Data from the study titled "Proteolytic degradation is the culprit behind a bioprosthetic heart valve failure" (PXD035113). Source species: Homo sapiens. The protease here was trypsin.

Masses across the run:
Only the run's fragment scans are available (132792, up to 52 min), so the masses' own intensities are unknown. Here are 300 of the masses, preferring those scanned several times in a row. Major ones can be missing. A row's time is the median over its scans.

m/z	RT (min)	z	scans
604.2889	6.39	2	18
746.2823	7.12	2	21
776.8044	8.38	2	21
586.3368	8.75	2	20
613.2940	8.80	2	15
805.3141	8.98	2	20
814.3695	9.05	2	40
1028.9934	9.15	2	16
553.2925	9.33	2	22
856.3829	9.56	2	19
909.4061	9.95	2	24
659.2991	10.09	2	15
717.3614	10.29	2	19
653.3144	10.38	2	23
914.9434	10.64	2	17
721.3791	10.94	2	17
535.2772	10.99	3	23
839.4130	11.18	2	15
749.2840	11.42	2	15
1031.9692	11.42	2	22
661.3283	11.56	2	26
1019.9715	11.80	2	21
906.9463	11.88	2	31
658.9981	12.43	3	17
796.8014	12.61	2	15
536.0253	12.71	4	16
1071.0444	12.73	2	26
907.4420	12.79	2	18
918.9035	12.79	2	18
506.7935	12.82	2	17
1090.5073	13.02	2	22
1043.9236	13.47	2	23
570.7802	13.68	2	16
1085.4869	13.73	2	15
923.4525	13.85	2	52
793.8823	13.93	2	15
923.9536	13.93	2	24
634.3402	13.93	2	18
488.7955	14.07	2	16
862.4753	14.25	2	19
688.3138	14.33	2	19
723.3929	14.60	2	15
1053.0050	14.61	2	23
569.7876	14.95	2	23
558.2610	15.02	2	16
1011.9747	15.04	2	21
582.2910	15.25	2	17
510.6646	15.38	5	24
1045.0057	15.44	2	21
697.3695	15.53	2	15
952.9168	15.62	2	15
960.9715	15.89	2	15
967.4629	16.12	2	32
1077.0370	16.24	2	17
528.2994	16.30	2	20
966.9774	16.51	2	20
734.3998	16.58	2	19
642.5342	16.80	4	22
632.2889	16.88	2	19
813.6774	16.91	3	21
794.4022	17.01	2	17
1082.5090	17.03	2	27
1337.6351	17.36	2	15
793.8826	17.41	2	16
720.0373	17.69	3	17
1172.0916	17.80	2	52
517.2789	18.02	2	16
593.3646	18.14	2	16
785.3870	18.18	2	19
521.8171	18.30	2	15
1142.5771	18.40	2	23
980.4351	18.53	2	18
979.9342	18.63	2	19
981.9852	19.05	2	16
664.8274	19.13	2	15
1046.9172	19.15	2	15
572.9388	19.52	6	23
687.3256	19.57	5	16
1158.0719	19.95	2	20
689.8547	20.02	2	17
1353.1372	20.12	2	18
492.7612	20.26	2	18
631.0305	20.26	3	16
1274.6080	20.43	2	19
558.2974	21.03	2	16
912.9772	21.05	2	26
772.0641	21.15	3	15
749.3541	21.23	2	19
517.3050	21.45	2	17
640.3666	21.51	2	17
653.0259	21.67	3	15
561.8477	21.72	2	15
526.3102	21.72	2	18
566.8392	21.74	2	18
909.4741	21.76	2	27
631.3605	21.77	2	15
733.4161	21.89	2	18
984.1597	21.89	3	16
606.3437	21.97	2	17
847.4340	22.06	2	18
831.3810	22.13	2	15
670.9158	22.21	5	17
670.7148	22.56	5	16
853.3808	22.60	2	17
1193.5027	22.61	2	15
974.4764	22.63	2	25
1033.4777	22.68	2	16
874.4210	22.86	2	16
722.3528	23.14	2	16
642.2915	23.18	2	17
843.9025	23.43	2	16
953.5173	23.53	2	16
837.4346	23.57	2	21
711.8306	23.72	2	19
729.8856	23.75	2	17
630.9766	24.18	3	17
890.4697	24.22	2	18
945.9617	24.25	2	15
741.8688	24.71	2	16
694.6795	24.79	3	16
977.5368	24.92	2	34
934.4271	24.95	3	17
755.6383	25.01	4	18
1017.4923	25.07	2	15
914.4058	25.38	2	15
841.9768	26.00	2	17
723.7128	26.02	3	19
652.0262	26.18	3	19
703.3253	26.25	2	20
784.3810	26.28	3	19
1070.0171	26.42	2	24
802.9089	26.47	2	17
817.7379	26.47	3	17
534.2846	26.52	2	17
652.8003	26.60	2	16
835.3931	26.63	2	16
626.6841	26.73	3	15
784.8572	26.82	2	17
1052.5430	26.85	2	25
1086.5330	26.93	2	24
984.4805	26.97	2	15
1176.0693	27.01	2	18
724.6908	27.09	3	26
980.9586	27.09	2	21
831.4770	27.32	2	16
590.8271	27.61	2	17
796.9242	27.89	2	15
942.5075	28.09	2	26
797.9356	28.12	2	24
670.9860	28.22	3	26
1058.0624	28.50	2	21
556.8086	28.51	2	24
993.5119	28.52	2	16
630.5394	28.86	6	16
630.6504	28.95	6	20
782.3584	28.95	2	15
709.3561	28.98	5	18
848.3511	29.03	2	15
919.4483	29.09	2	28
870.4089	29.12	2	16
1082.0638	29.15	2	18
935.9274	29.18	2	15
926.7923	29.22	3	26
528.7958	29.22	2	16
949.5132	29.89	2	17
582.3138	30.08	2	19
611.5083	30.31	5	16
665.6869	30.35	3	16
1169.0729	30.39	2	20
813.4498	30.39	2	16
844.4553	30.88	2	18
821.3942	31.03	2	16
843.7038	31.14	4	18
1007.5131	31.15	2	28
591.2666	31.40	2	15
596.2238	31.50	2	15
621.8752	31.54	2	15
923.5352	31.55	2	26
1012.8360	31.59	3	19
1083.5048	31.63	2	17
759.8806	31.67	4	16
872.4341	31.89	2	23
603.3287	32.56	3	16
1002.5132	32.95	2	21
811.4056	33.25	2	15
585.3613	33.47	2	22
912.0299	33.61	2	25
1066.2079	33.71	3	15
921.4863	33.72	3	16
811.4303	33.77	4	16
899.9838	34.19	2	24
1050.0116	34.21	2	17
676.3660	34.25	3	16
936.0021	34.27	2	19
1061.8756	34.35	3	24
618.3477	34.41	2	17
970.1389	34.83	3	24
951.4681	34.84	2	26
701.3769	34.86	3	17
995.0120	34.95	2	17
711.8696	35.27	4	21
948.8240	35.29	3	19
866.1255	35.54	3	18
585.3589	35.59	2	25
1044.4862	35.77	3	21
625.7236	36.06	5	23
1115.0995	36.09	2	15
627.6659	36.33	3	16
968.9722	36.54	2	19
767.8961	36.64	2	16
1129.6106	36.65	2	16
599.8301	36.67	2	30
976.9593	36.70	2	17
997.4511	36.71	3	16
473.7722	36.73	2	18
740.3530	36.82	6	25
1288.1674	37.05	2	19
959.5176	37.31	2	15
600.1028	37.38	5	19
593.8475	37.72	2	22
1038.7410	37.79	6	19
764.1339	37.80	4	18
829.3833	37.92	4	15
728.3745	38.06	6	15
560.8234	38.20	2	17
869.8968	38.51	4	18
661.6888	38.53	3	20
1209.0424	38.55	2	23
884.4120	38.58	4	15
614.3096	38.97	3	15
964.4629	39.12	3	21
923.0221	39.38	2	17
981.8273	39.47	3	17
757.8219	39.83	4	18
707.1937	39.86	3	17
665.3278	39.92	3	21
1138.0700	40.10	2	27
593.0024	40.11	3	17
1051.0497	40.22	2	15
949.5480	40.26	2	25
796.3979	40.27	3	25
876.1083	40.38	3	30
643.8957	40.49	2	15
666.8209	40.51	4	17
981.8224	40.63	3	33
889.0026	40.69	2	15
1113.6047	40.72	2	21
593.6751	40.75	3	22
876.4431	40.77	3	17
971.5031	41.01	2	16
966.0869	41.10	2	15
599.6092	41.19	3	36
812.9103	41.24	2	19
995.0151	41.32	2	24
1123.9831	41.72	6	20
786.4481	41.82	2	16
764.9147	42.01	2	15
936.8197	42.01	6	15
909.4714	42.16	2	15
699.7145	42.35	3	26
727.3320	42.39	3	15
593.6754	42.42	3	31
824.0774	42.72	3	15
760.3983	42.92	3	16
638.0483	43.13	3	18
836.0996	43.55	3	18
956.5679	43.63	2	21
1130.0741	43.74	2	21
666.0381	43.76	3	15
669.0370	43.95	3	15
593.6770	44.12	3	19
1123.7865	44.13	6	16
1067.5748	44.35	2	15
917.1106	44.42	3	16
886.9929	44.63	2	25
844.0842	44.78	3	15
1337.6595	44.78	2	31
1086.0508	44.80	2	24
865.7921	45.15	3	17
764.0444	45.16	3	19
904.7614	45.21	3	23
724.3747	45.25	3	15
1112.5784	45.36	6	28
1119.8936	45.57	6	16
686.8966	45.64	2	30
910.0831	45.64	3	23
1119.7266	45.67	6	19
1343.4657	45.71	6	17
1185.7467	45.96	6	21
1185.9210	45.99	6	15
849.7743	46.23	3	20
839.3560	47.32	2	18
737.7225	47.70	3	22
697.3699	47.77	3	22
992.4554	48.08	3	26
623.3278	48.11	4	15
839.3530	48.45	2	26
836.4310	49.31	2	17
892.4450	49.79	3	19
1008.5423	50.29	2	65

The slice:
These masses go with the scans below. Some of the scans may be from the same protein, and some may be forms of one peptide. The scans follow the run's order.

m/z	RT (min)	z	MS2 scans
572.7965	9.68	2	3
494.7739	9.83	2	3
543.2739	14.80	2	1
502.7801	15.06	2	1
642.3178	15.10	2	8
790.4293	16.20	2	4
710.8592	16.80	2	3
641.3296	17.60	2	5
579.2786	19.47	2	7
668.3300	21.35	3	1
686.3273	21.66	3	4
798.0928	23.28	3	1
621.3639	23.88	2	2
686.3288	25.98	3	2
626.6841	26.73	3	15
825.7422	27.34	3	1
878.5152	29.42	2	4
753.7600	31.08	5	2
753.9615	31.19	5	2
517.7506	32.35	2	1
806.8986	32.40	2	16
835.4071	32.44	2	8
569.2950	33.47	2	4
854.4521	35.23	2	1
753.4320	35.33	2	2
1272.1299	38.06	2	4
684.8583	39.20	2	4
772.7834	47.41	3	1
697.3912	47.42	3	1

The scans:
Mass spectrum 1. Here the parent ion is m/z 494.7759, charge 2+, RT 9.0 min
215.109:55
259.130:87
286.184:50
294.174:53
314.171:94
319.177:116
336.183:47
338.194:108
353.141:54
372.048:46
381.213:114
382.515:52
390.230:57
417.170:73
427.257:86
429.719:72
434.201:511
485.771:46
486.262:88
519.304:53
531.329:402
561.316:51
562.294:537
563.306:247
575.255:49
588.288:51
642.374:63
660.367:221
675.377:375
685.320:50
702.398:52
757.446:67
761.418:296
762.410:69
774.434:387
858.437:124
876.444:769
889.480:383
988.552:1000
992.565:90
Annotated peaks: y3+ (319.177); y4+ (434.201); y5+ (562.294); y6+ (675.377); y6++ (338.194); y7+ (774.434); y8+ (889.480); b3+ (314.171); b4+ (427.257); y4-NH3+ (417.170); p-H2O++ (485.771); p-NH3++ (486.262); p+ (988.552)
Potential peptides:
#1 VDVLKDSGR	almost certain, 99%
Source protein: Apolipoprotein A-I (APOA1, P02647)

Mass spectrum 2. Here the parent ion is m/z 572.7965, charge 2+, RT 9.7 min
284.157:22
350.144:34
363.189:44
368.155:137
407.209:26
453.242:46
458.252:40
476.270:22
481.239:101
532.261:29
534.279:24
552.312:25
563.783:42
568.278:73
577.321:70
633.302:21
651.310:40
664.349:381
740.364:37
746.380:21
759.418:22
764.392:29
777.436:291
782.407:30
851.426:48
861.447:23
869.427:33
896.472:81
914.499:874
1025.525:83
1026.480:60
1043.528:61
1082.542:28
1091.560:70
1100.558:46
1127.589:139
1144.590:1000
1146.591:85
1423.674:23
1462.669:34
Annotated peaks: y3+ (363.189); y4+ (476.270); y5+ (577.321); y6+ (664.349); y7+ (777.436); y8+ (914.499); y9+ (1043.528); b3+ (368.155); b4+ (481.239); b5+ (568.278); b7+ (782.407); b8+ (869.427); y4-H2O+ (458.252); y7-H2O+ (759.418); y8-H2O+ (896.472); y9-H2O+ (1025.525); b3-H2O+ (350.144); b6-H2O+ (651.310); b7-H2O+ (764.392); b8-H2O+ (851.426); a4+ (453.242); p-H2O++ (563.783); p+ (1144.590)
Potential peptides:
#1 TEHLSTLSEK	almost certain, 99%
Source protein: Apolipoprotein A-I (APOA1, P02647)

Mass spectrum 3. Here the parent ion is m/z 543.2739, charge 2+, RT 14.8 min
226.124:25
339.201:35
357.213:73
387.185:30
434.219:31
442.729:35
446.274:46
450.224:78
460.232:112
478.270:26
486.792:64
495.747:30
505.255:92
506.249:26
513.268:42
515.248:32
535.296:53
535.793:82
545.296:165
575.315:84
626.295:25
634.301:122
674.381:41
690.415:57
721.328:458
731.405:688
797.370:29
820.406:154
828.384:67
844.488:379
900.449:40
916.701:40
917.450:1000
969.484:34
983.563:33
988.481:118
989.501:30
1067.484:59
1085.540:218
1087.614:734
Annotated peaks: y3+ (434.219); y4+ (505.255); y5+ (634.301); y6+ (721.328); y7+ (820.406); y8+ (917.450); y9+ (988.481); y8-H2O++ (450.224); p+ (1085.540); int(VSEA) (387.185)
Potential peptides:
#1 PAPVSEAVC[Carbamidomethyl]R	almost certain, 99%
Source protein: Calpastatin (CAST, P20810)

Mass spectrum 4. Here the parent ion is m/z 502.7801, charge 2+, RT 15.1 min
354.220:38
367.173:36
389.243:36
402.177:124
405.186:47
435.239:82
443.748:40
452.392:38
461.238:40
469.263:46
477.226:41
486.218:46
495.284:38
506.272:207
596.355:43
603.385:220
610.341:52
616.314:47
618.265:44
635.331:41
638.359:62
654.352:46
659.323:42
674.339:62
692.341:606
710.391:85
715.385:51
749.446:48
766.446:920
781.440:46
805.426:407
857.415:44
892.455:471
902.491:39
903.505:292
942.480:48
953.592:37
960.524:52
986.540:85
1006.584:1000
Annotated peaks: y5+ (603.385); y6+ (766.446); y7+ (903.505); b3+ (402.177); b5+ (616.314); y7-NH3++ (443.748)
Potential peptides:
#1 THYTITIR	highly likely, 95%
Source protein: Tenascin (TNC, P24821)

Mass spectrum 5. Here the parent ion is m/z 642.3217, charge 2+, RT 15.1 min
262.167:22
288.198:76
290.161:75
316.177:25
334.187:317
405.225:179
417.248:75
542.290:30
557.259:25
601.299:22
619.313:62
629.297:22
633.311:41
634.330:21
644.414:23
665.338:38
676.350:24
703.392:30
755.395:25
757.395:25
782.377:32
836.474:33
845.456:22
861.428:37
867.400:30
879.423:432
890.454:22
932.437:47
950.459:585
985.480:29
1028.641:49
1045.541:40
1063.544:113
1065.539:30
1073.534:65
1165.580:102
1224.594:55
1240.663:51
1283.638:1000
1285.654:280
Annotated peaks: y2+ (288.198); y3+ (417.248); y5+ (619.313); y6+ (782.377); y7+ (879.423); y8+ (950.459); y9+ (1063.544); b3+ (334.187); b4+ (405.225); b6+ (665.338); b8+ (867.400); y5-H2O+ (601.299); y8-H2O+ (932.437); y9-H2O+ (1045.541); b3-H2O+ (316.177); p-H2O++ (633.311); p+ (1283.638)
Potential peptides:
#1 T[Dehydrated]HLAPYSDELR	highly likely, 85%
#2 none of these	less likely, 15%
Source protein: Apolipoprotein A-I (APOA1, P02647)

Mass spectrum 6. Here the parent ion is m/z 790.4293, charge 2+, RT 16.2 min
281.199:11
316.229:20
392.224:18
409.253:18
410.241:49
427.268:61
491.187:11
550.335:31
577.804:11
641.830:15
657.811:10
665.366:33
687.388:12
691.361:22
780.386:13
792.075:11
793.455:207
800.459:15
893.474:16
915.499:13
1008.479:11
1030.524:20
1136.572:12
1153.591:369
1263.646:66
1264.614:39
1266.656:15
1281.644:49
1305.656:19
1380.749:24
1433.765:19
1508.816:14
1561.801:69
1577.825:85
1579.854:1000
Annotated peaks: y4+ (550.335); y5+ (665.366); y6+ (780.386); y7+ (893.474); y9+ (1153.591); y10+ (1281.644); y12+ (1508.816); b4+ (427.268); b6+ (687.388); b7+ (800.459); b8+ (915.499); b9+ (1030.524); b11+ (1305.656); b12+ (1433.765); y9-NH3+ (1136.572); y10-H2O+ (1263.646); y10-NH3+ (1264.614); b3-H2O+ (281.199); b4-H2O+ (409.253); b4-NH3+ (410.241); b7-NH3++ (392.224); p+ (1579.854)
Potential peptides:
#1 AKVQPYLDDFQKK	almost certain, 99%
Source protein: Apolipoprotein A-I (APOA1, P02647)

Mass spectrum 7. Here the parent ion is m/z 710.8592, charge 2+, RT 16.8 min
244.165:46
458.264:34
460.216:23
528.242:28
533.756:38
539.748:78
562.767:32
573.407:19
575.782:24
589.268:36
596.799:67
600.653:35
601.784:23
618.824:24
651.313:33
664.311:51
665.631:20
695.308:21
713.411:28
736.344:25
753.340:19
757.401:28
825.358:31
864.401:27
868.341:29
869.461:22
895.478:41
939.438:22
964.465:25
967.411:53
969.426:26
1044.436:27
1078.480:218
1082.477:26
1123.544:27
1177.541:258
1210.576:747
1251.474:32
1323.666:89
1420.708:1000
Annotated peaks: y2+ (244.165); y4+ (458.264); y7+ (757.401); y10++ (533.756); y11+ (1123.544); y12+ (1210.576); y13+ (1323.666); b7+ (664.311); b9+ (864.401); b11+ (1078.480); b11++ (539.748); b12+ (1177.541); b12++ (589.268); p+ (1420.708)
Potential peptides:
#1 PISGGDHAEVDVPK	almost certain, 99%
Source protein: Tenascin (TNC, P24821)

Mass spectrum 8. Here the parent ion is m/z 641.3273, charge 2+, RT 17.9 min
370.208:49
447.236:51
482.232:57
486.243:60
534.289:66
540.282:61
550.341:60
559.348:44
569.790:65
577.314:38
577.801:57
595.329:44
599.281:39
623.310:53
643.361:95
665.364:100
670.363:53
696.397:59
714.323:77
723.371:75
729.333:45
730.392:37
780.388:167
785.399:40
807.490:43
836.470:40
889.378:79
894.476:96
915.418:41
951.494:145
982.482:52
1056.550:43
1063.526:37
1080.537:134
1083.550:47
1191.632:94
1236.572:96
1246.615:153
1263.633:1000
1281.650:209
Relative to scan 6, the neutral mass is about 298.20 Da lighter. Shared peaks include that scan's y4+, y5+ and y6+.
Annotated peaks: y4+ (550.341); y5+ (665.364); y6+ (780.388); y7++ (447.236); y8+ (1056.550); b5-H2O+ (599.281); b6-H2O+ (714.323); p+ (1281.650)
Potential peptides:
#1 QPYLDDFQKK	highly likely, 90%
Source protein: Apolipoprotein A-I (APOA1, P02647)

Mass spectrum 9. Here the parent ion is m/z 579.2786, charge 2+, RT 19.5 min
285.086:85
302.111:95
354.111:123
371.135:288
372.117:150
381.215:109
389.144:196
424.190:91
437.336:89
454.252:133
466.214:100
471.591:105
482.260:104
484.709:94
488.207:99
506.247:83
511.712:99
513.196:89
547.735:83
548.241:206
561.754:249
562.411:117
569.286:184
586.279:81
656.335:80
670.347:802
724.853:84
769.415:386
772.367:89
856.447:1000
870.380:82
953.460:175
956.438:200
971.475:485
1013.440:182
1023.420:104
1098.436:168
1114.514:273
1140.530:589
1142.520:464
Annotated peaks: y3+ (381.215); y4+ (482.260); y5+ (569.286); y6+ (670.347); y7+ (769.415); y8+ (856.447); y9+ (971.475); b2+ (302.111); b3+ (389.144); b4+ (488.207); y9-H2O+ (953.460); b3-H2O+ (371.135)
Potential peptides:
#1 WDSVTSTFSK	almost certain, 99%
Source protein: Apolipoprotein A-I (APOA1, P02647)

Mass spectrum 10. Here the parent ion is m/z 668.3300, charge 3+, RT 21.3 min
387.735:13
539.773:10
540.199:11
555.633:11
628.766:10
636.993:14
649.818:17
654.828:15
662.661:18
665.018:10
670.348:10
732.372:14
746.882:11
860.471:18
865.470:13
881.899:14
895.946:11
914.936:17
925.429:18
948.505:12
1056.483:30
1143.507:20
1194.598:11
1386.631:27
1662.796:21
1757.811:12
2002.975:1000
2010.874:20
Annotated peaks: y6+ (732.372); y7+ (860.471); y9++ (539.773); y15++ (895.946); b8+ (925.429); b9+ (1056.483); b10+ (1143.507); b12+ (1386.631); b15+ (1757.811); p-NH3+++ (662.661); p+ (2002.975)
Potential peptides:
#1 [Glu->pyro-Glu]-ETEGLRQEMSKDLEEVK	less likely, 35%
#2 none of these	more likely than not, 65%
Source protein: Apolipoprotein A-I (APOA1, P02647), if the peptide is right

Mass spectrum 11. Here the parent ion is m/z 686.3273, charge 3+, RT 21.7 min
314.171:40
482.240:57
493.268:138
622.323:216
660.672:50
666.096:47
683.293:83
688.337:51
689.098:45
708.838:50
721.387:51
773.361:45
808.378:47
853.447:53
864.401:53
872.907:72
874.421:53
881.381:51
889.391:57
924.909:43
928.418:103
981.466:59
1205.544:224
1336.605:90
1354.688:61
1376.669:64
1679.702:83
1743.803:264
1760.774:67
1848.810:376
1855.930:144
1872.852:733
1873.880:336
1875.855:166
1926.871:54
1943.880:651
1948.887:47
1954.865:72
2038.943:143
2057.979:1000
Annotated peaks: y5+ (622.323); y6+ (721.387); y8+ (981.466); y13++ (808.378); y14+ (1743.803); y15+ (1872.852); y16+ (1943.880); b3+ (314.171); b10+ (1205.544); y8-H2O++ (482.240); y15-NH3++ (928.418); y16-NH3+ (1926.871)
Potential peptides:
#1 LAEQAERYDEMVESMKK	almost certain, 99%
Source protein: 14-3-3 protein epsilon (YWHAE, P62258)

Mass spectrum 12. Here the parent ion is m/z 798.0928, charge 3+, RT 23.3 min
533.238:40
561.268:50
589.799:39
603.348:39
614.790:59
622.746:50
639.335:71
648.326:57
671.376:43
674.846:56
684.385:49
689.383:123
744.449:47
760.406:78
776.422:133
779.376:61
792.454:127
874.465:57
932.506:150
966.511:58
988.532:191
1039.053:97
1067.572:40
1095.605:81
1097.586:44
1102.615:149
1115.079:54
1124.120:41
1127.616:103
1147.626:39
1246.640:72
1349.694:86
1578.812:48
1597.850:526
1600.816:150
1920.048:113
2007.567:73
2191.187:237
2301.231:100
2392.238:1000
Annotated peaks: y6+ (689.383); y7+ (776.422); y9+ (932.506); y11+ (1102.615); y19++ (988.532); y20++ (1039.053); y21++ (1095.605); b11+ (1127.616); y6-H2O+ (671.376); b22-NH3++ (1115.079)
Potential peptides:
#1 TTLTGLRPGTEYGIGVSAVKEDK	highly likely, 90%
Source protein: Tenascin (TNC, P24821)

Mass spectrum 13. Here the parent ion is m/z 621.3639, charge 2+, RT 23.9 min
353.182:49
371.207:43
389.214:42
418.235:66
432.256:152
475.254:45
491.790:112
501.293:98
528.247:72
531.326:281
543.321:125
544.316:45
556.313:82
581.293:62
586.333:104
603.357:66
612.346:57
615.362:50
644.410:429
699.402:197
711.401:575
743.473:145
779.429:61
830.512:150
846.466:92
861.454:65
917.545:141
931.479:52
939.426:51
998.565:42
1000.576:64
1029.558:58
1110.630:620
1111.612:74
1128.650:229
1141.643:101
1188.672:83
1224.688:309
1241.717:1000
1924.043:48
Annotated peaks: y4+ (432.256); y5+ (531.326); y6+ (644.410); y7+ (743.473); y8+ (830.512); y9+ (917.545); y10+ (1000.576); y11+ (1128.650); b7+ (711.401); y10-H2O++ (491.790); y11-H2O+ (1110.630); y11-NH3+ (1111.612); y11-NH3++ (556.313); b6-NH3+ (581.293); p+ (1241.717)
Potential peptides:
#1 LQT[Dehydrated]SSVLVSGLR	highly likely, 90%
Source protein: Ubiquitin-like modifier-activating enzyme 1 (UBA1, P22314)

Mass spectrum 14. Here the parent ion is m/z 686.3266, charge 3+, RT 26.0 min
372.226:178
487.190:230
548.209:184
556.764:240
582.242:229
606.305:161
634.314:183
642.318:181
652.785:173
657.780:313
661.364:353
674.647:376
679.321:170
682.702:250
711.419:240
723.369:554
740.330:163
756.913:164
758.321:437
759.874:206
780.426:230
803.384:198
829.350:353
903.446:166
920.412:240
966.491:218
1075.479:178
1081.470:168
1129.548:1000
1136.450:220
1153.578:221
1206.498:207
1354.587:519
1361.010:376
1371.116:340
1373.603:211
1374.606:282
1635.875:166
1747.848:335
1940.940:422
Annotated peaks: y7+ (723.369); y9+ (966.491); y10+ (1129.548); y16+ (1747.848); b7+ (758.321); b8+ (829.350); b11+ (1206.498); b17++ (920.412); y10-NH3++ (556.764); y11-NH3++ (606.305)
Potential peptides:
#1 DHGETAFAVYDKFSVGDAK	highly likely, 90%
Source protein: Tenascin (TNC, P24821)

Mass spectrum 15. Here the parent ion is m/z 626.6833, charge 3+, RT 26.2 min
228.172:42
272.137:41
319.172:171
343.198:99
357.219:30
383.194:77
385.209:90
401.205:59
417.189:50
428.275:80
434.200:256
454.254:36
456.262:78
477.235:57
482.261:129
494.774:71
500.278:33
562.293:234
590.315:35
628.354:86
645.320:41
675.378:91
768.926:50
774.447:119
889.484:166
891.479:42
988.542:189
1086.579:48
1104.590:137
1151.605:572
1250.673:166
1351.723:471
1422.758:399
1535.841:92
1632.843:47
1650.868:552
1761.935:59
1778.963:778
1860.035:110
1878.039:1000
Relative to scan 1, this peptide measures about 889.49 Da heavier. Shared peaks include scan 1's y3+, y4+, y5+, y6+ and y7+. Moved by the same mass: scan 1's y8+ to 1778.963 (y16+ here).
Annotated peaks: y3+ (319.172); y4+ (434.200); y5+ (562.293); y6+ (675.378); y7+ (774.447); y9+ (988.542); y9++ (494.774); y10+ (1151.605); y11+ (1250.673); y12+ (1351.723); y13+ (1422.758); y14+ (1535.841); y15+ (1650.868); y16+ (1778.963); b2+ (228.172); b3+ (343.198); b10+ (1104.590); y16-NH3+ (1761.935); b10-H2O+ (1086.579); p+ (1878.039); int(DLAT) (401.205); int(VYVD) (477.235)
Potential peptides:
#1 VKDLATVYVDVLKDSGR	almost certain, 99%
Source protein: Apolipoprotein A-I (APOA1, P02647)

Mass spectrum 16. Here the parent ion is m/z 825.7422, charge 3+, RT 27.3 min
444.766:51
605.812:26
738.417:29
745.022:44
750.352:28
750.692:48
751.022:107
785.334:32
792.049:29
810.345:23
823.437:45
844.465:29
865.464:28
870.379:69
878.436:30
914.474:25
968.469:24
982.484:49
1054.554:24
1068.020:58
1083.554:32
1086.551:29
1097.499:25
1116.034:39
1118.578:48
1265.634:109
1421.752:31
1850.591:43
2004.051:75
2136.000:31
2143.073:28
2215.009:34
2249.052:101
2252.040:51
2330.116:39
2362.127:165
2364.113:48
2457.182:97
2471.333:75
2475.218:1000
Annotated peaks: y8++ (444.766); y10+ (1118.578); y11+ (1265.634); y15++ (878.436); y19++ (1068.020); y20+ (2249.052); y21+ (2362.127); b9+ (982.484); b11++ (605.812); y20-H2O++ (1116.034)
Potential peptides:
#1 ILNNGHAFN[Deamidated]VEFDDSQDKAVLK	more likely than not, 70%
#2 ILNN[Deamidated]GHAFNVEFDDSQDKAVLK	less likely, 20%
#3 none of these	less likely, 10%
The fragments leave the site open.
Source protein: Carbonic anhydrase 2 (CA2, P00918)

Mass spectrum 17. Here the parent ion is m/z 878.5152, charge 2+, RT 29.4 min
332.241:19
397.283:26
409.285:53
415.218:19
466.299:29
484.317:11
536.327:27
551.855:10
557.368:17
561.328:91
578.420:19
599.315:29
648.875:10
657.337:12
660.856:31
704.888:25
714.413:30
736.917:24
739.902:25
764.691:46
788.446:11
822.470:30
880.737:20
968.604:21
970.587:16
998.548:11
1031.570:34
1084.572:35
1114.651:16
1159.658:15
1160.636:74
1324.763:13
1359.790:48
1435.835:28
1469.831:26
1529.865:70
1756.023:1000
Annotated peaks: y5+ (561.328); y7+ (788.446); y9+ (1031.570); y11+ (1159.658); y14++ (736.917); y15+ (1529.865); b4+ (397.283); b5+ (484.317); b13+ (1324.763); b5-H2O+ (466.299); b14-NH3++ (704.888); b15-H2O++ (739.902); p+ (1756.023)
Potential peptides:
#1 LLGLSLAGKDQVETALK	almost certain, 99%
Source protein: Lymphatic vessel endothelial hyaluronic acid receptor 1 (LYVE1, Q9Y5Y7)

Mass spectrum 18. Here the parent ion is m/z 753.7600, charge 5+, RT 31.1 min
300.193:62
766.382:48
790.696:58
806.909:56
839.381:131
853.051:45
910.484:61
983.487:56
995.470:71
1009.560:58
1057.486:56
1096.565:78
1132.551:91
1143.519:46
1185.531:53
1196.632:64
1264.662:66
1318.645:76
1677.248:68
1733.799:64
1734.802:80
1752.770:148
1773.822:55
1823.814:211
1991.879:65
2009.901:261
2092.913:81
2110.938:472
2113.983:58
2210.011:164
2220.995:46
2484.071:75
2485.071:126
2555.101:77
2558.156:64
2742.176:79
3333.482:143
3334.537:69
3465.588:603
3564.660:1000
Annotated peaks: y6+ (766.382); y9+ (1132.551); y10+ (1318.645); y13+ (1752.770); y14+ (1823.814); y15+ (2009.901); y16+ (2110.938); y17+ (2210.011); y18++ (1185.531); y18+++ (790.696); y19+ (2485.071); y21+ (2742.176); y27+ (3465.588); y28+ (3564.660); b3+ (300.193); y15-H2O+ (1991.879); y16-H2O+ (2092.913); y26-H2O+ (3334.537); y28-H2O++ (1773.822)
Potential peptides:
#1 SLVLQRPQTWADC[Carbamidomethyl]VTWAC[Carbamidomethyl]HHWHTQYSNNIR	highly likely, 90%
Source protein: Ubiquitin-like modifier-activating enzyme 1 (UBA1, P22314)

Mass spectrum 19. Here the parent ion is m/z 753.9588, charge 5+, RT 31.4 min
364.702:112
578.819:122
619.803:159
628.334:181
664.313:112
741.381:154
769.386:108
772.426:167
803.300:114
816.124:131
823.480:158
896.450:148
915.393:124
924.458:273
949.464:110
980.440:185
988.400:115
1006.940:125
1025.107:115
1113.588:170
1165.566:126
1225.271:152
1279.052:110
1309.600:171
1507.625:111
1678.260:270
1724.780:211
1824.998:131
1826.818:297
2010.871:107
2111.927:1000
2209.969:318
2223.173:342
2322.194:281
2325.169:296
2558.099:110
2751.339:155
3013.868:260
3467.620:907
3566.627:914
Annotated peaks: -
Potential peptides: unknown

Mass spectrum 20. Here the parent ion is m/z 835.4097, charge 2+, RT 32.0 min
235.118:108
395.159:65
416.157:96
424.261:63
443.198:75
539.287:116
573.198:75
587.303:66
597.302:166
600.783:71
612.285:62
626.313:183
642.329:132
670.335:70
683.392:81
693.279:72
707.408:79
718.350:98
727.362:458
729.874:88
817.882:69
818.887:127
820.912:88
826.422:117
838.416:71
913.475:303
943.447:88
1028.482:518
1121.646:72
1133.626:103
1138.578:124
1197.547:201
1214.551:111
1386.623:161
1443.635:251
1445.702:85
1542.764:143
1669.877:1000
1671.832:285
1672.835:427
Annotated peaks: -
Potential peptides: no confident match

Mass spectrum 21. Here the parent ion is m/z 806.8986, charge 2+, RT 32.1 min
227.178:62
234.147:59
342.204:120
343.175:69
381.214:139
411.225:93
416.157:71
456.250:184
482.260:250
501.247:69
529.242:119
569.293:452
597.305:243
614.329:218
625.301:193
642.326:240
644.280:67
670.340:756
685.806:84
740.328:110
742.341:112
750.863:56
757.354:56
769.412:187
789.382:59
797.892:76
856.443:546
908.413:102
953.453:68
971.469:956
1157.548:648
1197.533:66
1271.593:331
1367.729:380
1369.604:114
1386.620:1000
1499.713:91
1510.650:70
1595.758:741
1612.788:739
Against scan 9, this peptide measures about 455.24 Da heavier. Recurring here: scan 9's y3+, y4+, y5+, y6+, y7+, y8+ and y9+. Shifted by that mass: scan 9's b2+ to 757.354 (b6+ here).
Annotated peaks: y2+ (234.147); y3+ (381.214); y4+ (482.260); y5+ (569.293); y6+ (670.340); y7+ (769.412); y8+ (856.443); y9+ (971.469); y10+ (1157.548); y11+ (1271.593); y12+ (1386.620); y13+ (1499.713); b2+ (227.178); b3+ (342.204); b4+ (456.250); b5+ (642.326); b6+ (757.354); y9-H2O+ (953.453); y12-NH3+ (1369.604); b5-NH3+ (625.301); b6-NH3+ (740.328); a5+ (614.329); p-H2O++ (797.892); p+ (1612.788); int(DNW) (416.157); int(LDNW) (529.242)
Potential peptides:
#1 LLDNWDSVTSTFSK	almost certain, 99%
Source protein: Apolipoprotein A-I (APOA1, P02647)

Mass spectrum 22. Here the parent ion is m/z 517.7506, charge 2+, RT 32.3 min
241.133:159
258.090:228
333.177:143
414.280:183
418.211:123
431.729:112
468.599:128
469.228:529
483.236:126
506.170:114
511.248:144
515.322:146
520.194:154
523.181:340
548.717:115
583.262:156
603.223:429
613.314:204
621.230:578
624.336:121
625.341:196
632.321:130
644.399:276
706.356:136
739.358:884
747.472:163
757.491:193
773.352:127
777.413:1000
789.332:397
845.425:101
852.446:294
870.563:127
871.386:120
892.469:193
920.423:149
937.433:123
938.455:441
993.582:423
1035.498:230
Annotated peaks: y5+ (515.322); y7+ (777.413); y8+ (937.433); y8++ (469.228); b2+ (258.090); b4+ (520.194); b5+ (621.230); b7+ (789.332); y6-NH3+ (613.314); y8-NH3+ (920.423); b5-H2O+ (603.223)
Potential peptides:
#1 PC[Carbamidomethyl]FDTPAVK	almost certain, 98%
Source protein: Aminopeptidase B (RNPEP, Q9H4A4) (or a close relative)

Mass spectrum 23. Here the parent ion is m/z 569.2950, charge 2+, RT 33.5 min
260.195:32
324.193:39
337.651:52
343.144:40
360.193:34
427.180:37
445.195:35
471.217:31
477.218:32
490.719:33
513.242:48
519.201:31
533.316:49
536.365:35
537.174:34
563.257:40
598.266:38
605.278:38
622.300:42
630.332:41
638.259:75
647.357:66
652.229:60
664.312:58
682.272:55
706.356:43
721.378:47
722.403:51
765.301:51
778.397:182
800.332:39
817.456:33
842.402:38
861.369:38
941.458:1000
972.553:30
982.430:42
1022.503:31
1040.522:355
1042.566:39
Annotated peaks: y2+ (260.195); y4+ (533.316); y5+ (647.357); y6+ (778.397); y7+ (941.458); y8+ (1040.522); b3+ (360.193); b5+ (605.278); b6+ (765.301); y5-NH3+ (630.332); b7-NH3+ (861.369)
Potential peptides:
#1 PVYMNC[Carbamidomethyl]LLK	almost certain, 99%
Source protein: Protein transport protein Sec24D (SEC24D, O94855)

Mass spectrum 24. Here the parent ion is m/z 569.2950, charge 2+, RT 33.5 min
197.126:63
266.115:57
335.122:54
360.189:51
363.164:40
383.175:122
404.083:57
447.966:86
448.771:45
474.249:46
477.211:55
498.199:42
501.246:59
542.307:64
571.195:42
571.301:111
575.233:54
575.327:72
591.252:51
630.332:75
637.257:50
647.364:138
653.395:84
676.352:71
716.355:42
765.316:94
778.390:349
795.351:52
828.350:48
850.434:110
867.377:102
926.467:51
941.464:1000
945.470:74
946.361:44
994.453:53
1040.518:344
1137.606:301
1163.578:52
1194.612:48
The same precursor as scan 23 and at about the same time. Shared peaks include scan 23's b3+, b6+, y5+, y6+, y7+ and y8+.
Annotated peaks: y5+ (647.364); y6+ (778.390); y7+ (941.464); y8+ (1040.518); b2+ (197.126); b3+ (360.189); b6+ (765.316); y5-NH3+ (630.332); int(NC[Carbamidomethyl]LL) (501.246)
Potential peptides:
#1 PVYMNC[Carbamidomethyl]LLK	almost certain, 99%
Source protein: Protein transport protein Sec24D (SEC24D, O94855)

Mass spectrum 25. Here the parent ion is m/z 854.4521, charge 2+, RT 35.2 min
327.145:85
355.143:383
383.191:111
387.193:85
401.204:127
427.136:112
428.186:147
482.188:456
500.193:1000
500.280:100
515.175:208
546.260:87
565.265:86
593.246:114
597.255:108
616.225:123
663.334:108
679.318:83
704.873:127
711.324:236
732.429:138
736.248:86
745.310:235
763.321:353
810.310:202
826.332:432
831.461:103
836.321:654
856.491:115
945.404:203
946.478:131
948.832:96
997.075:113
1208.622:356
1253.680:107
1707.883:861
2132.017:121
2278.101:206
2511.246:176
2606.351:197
Annotated peaks: y7+ (831.461); y8+ (946.478); y10+ (1208.622); y12++ (704.873); b4+ (401.204); b5+ (500.280); b6+ (663.334); b4-H2O+ (383.191); p+ (1707.883)
Potential peptides:
#1 DLATVYVDVLK[Carbamidomethyl]DSGR	less likely, 25%
#2 DLATVYVDVLKD[Carbamidomethyl]SGR	less likely, 10%
#3 none of these	more likely than not, 65%
The fragments leave the site open.
Source protein: Apolipoprotein A-I (APOA1, P02647), if the peptide is right

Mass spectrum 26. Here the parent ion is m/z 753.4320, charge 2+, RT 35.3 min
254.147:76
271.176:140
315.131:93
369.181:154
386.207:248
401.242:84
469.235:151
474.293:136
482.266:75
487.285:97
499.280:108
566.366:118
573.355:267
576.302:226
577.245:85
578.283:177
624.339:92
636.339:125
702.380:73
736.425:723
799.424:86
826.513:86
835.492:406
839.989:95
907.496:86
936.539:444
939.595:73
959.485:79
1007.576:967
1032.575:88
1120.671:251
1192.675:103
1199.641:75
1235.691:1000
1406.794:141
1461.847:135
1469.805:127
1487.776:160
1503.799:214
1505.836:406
Annotated peaks: y4+ (474.293); y5+ (573.355); y6+ (736.425); y7+ (835.492); y8+ (936.539); y9+ (1007.576); y10+ (1120.671); y11+ (1235.691); y12+ (1406.794); b2+ (271.176); b3+ (386.207); b4+ (499.280); b9+ (1032.575); b2-NH3+ (254.147); b3-NH3+ (369.181); b4-NH3+ (482.266)
Potential peptides:
#1 VK[Carbamyl]DLATVYVDVLK	highly likely, 90%
Source protein: Apolipoprotein A-I (APOA1, P02647)

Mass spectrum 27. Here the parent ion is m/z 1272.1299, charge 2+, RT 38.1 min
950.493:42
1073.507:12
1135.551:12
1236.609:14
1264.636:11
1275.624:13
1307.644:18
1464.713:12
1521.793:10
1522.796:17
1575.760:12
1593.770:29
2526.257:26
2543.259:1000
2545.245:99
Annotated peaks: y8+ (950.493); y11+ (1307.644); y13+ (1521.793); b11+ (1135.551); b12+ (1236.609); b14+ (1464.713); b15+ (1593.770); b15-H2O+ (1575.760); p+ (2543.259); y13+ M+1 (1522.796)
Potential peptides:
#1 TVSGNTVEYALTDLEPATEYTLR	about even, 60%
#2 none of these	about even, 40%
Source protein: Tenascin (TNC, P24821), if the peptide is right

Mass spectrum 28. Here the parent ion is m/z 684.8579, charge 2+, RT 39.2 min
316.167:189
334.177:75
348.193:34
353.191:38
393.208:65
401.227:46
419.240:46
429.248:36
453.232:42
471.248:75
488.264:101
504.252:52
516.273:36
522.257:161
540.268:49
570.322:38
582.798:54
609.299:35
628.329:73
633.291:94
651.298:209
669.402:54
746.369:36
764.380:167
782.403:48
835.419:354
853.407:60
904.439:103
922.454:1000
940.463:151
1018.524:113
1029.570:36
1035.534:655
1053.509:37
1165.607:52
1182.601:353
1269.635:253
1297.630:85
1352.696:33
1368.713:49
Annotated peaks: -
Potential peptides: no reliable match

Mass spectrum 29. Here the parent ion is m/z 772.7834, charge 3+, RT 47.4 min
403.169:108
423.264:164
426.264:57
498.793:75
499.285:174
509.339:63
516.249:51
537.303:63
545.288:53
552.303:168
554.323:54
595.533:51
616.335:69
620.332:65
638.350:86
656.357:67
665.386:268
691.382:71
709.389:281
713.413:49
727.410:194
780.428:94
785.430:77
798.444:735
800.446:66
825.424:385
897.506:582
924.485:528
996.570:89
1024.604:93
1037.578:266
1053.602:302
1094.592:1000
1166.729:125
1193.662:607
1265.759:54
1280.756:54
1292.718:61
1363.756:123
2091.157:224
Annotated peaks: y3+ (423.264); y4+ (552.303); y5+ (665.386); y6+ (825.424); y7+ (924.485); y8+ (1037.578); y9+ (1094.592); y10+ (1193.662); y11+ (1292.718); y12+ (1363.756); b11+ (1024.604); y11-NH3++ (638.350); y13-NH3++ (709.389); int(C[Carbamidomethyl]LEL) (516.249)
Potential peptides:
#1 IIPAIATTTAAVVGLVC[Carbamidomethyl]LELYK	highly likely, 90%
Source protein: Ubiquitin-like modifier-activating enzyme 1 (UBA1, P22314)

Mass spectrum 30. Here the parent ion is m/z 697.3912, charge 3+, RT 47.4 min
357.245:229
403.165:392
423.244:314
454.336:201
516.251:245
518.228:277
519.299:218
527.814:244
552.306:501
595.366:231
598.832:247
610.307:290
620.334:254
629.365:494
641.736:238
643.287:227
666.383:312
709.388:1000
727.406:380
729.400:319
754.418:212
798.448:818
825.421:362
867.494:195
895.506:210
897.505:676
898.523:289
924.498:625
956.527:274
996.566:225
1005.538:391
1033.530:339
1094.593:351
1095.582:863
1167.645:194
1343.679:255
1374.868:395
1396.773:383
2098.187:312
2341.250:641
Against scan 29, this peptide measures about 226.18 Da lighter. Recurring here: that scan's y4+, y6+, y7+ and y9+.
Annotated peaks: y4+ (552.306); y6+ (825.421); y7+ (924.498); y8++ (519.299); y9+ (1094.593); b8+ (727.406); b9+ (798.448); b10+ (897.505); b11+ (996.566); b8-H2O+ (709.388); int(C[Carbamidomethyl]LE) (403.165); int(C[Carbamidomethyl]LEL) (516.251)
Potential peptides:
#1 PAIATTTAAVVGLVC[Carbamidomethyl]LELYK	highly likely, 90%
Source protein: Ubiquitin-like modifier-activating enzyme 1 (UBA1, P22314)

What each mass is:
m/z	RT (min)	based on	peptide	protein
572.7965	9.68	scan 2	TEHLSTLSEK	APOA1
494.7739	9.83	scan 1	VDVLKDSGR	APOA1
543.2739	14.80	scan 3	PAPVSEAVC[Carbamidomethyl]R	CAST
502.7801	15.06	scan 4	THYTITIR	TNC
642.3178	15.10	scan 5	T[Dehydrated]HLAPYSDELR	APOA1
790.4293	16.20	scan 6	AKVQPYLDDFQKK	APOA1
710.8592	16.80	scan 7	PISGGDHAEVDVPK	TNC
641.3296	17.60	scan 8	QPYLDDFQKK	APOA1
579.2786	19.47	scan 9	WDSVTSTFSK	APOA1
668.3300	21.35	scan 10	[Glu->pyro-Glu]-ETEGLRQEMSKDLEEVK (only a guess)	APOA1, if the peptide is right
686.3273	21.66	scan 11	LAEQAERYDEMVESMKK	YWHAE
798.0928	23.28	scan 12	TTLTGLRPGTEYGIGVSAVKEDK	TNC
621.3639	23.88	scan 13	LQT[Dehydrated]SSVLVSGLR	UBA1
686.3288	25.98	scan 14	DHGETAFAVYDKFSVGDAK	TNC
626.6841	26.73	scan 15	VKDLATVYVDVLKDSGR	APOA1
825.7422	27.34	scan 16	ILNNGHAFN[Deamidated]VEFDDSQDKAVLK (site uncertain)	CA2
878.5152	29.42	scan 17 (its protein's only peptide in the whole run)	LLGLSLAGKDQVETALK	LYVE1 (rests on one peptide)
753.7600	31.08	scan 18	SLVLQRPQTWADC[Carbamidomethyl]VTWAC[Carbamidomethyl]HHWHTQYSNNIR	UBA1
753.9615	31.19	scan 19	no label	-
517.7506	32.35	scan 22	PC[Carbamidomethyl]FDTPAVK	RNPEP (or a close relative)
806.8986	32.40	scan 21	LLDNWDSVTSTFSK	APOA1
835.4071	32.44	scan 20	no label	-
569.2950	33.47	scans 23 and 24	PVYMNC[Carbamidomethyl]LLK	SEC24D
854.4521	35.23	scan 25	DLATVYVDVLK[Carbamidomethyl]DSGR (only a guess)	APOA1, if the peptide is right
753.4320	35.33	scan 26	VK[Carbamyl]DLATVYVDVLK	APOA1
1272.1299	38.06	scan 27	TVSGNTVEYALTDLEPATEYTLR (uncertain)	TNC, if the peptide is right
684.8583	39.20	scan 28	no label	-
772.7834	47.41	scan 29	IIPAIATTTAAVVGLVC[Carbamidomethyl]LELYK	UBA1
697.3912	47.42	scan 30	PAIATTTAAVVGLVC[Carbamidomethyl]LELYK	UBA1

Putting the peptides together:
- Scans 1, 2, 5, 6, 8, 9, 15, 21 and 26: 9 peptides of Apolipoprotein A-I (APOA1, P02647). These scans cover residues 35-51, 70-83, 119-131, 185-195 and 221-230 of its 267 residues. Scans 10 and 25 may belong here too.
- Scans 4, 7, 12 and 14: 4 peptides of Tenascin (TNC, P24821). These scans cover residues 929-942, 950-972, 1229-1236 and 2078-2096 of its 2201 residues. Scan 27 may belong here too.
- Scans 13, 18, 29 and 30: 4 peptides of Ubiquitin-like modifier-activating enzyme 1 (UBA1, P22314). These scans cover residues 70-81, 694-723 and 890-911 of its 1058 residues.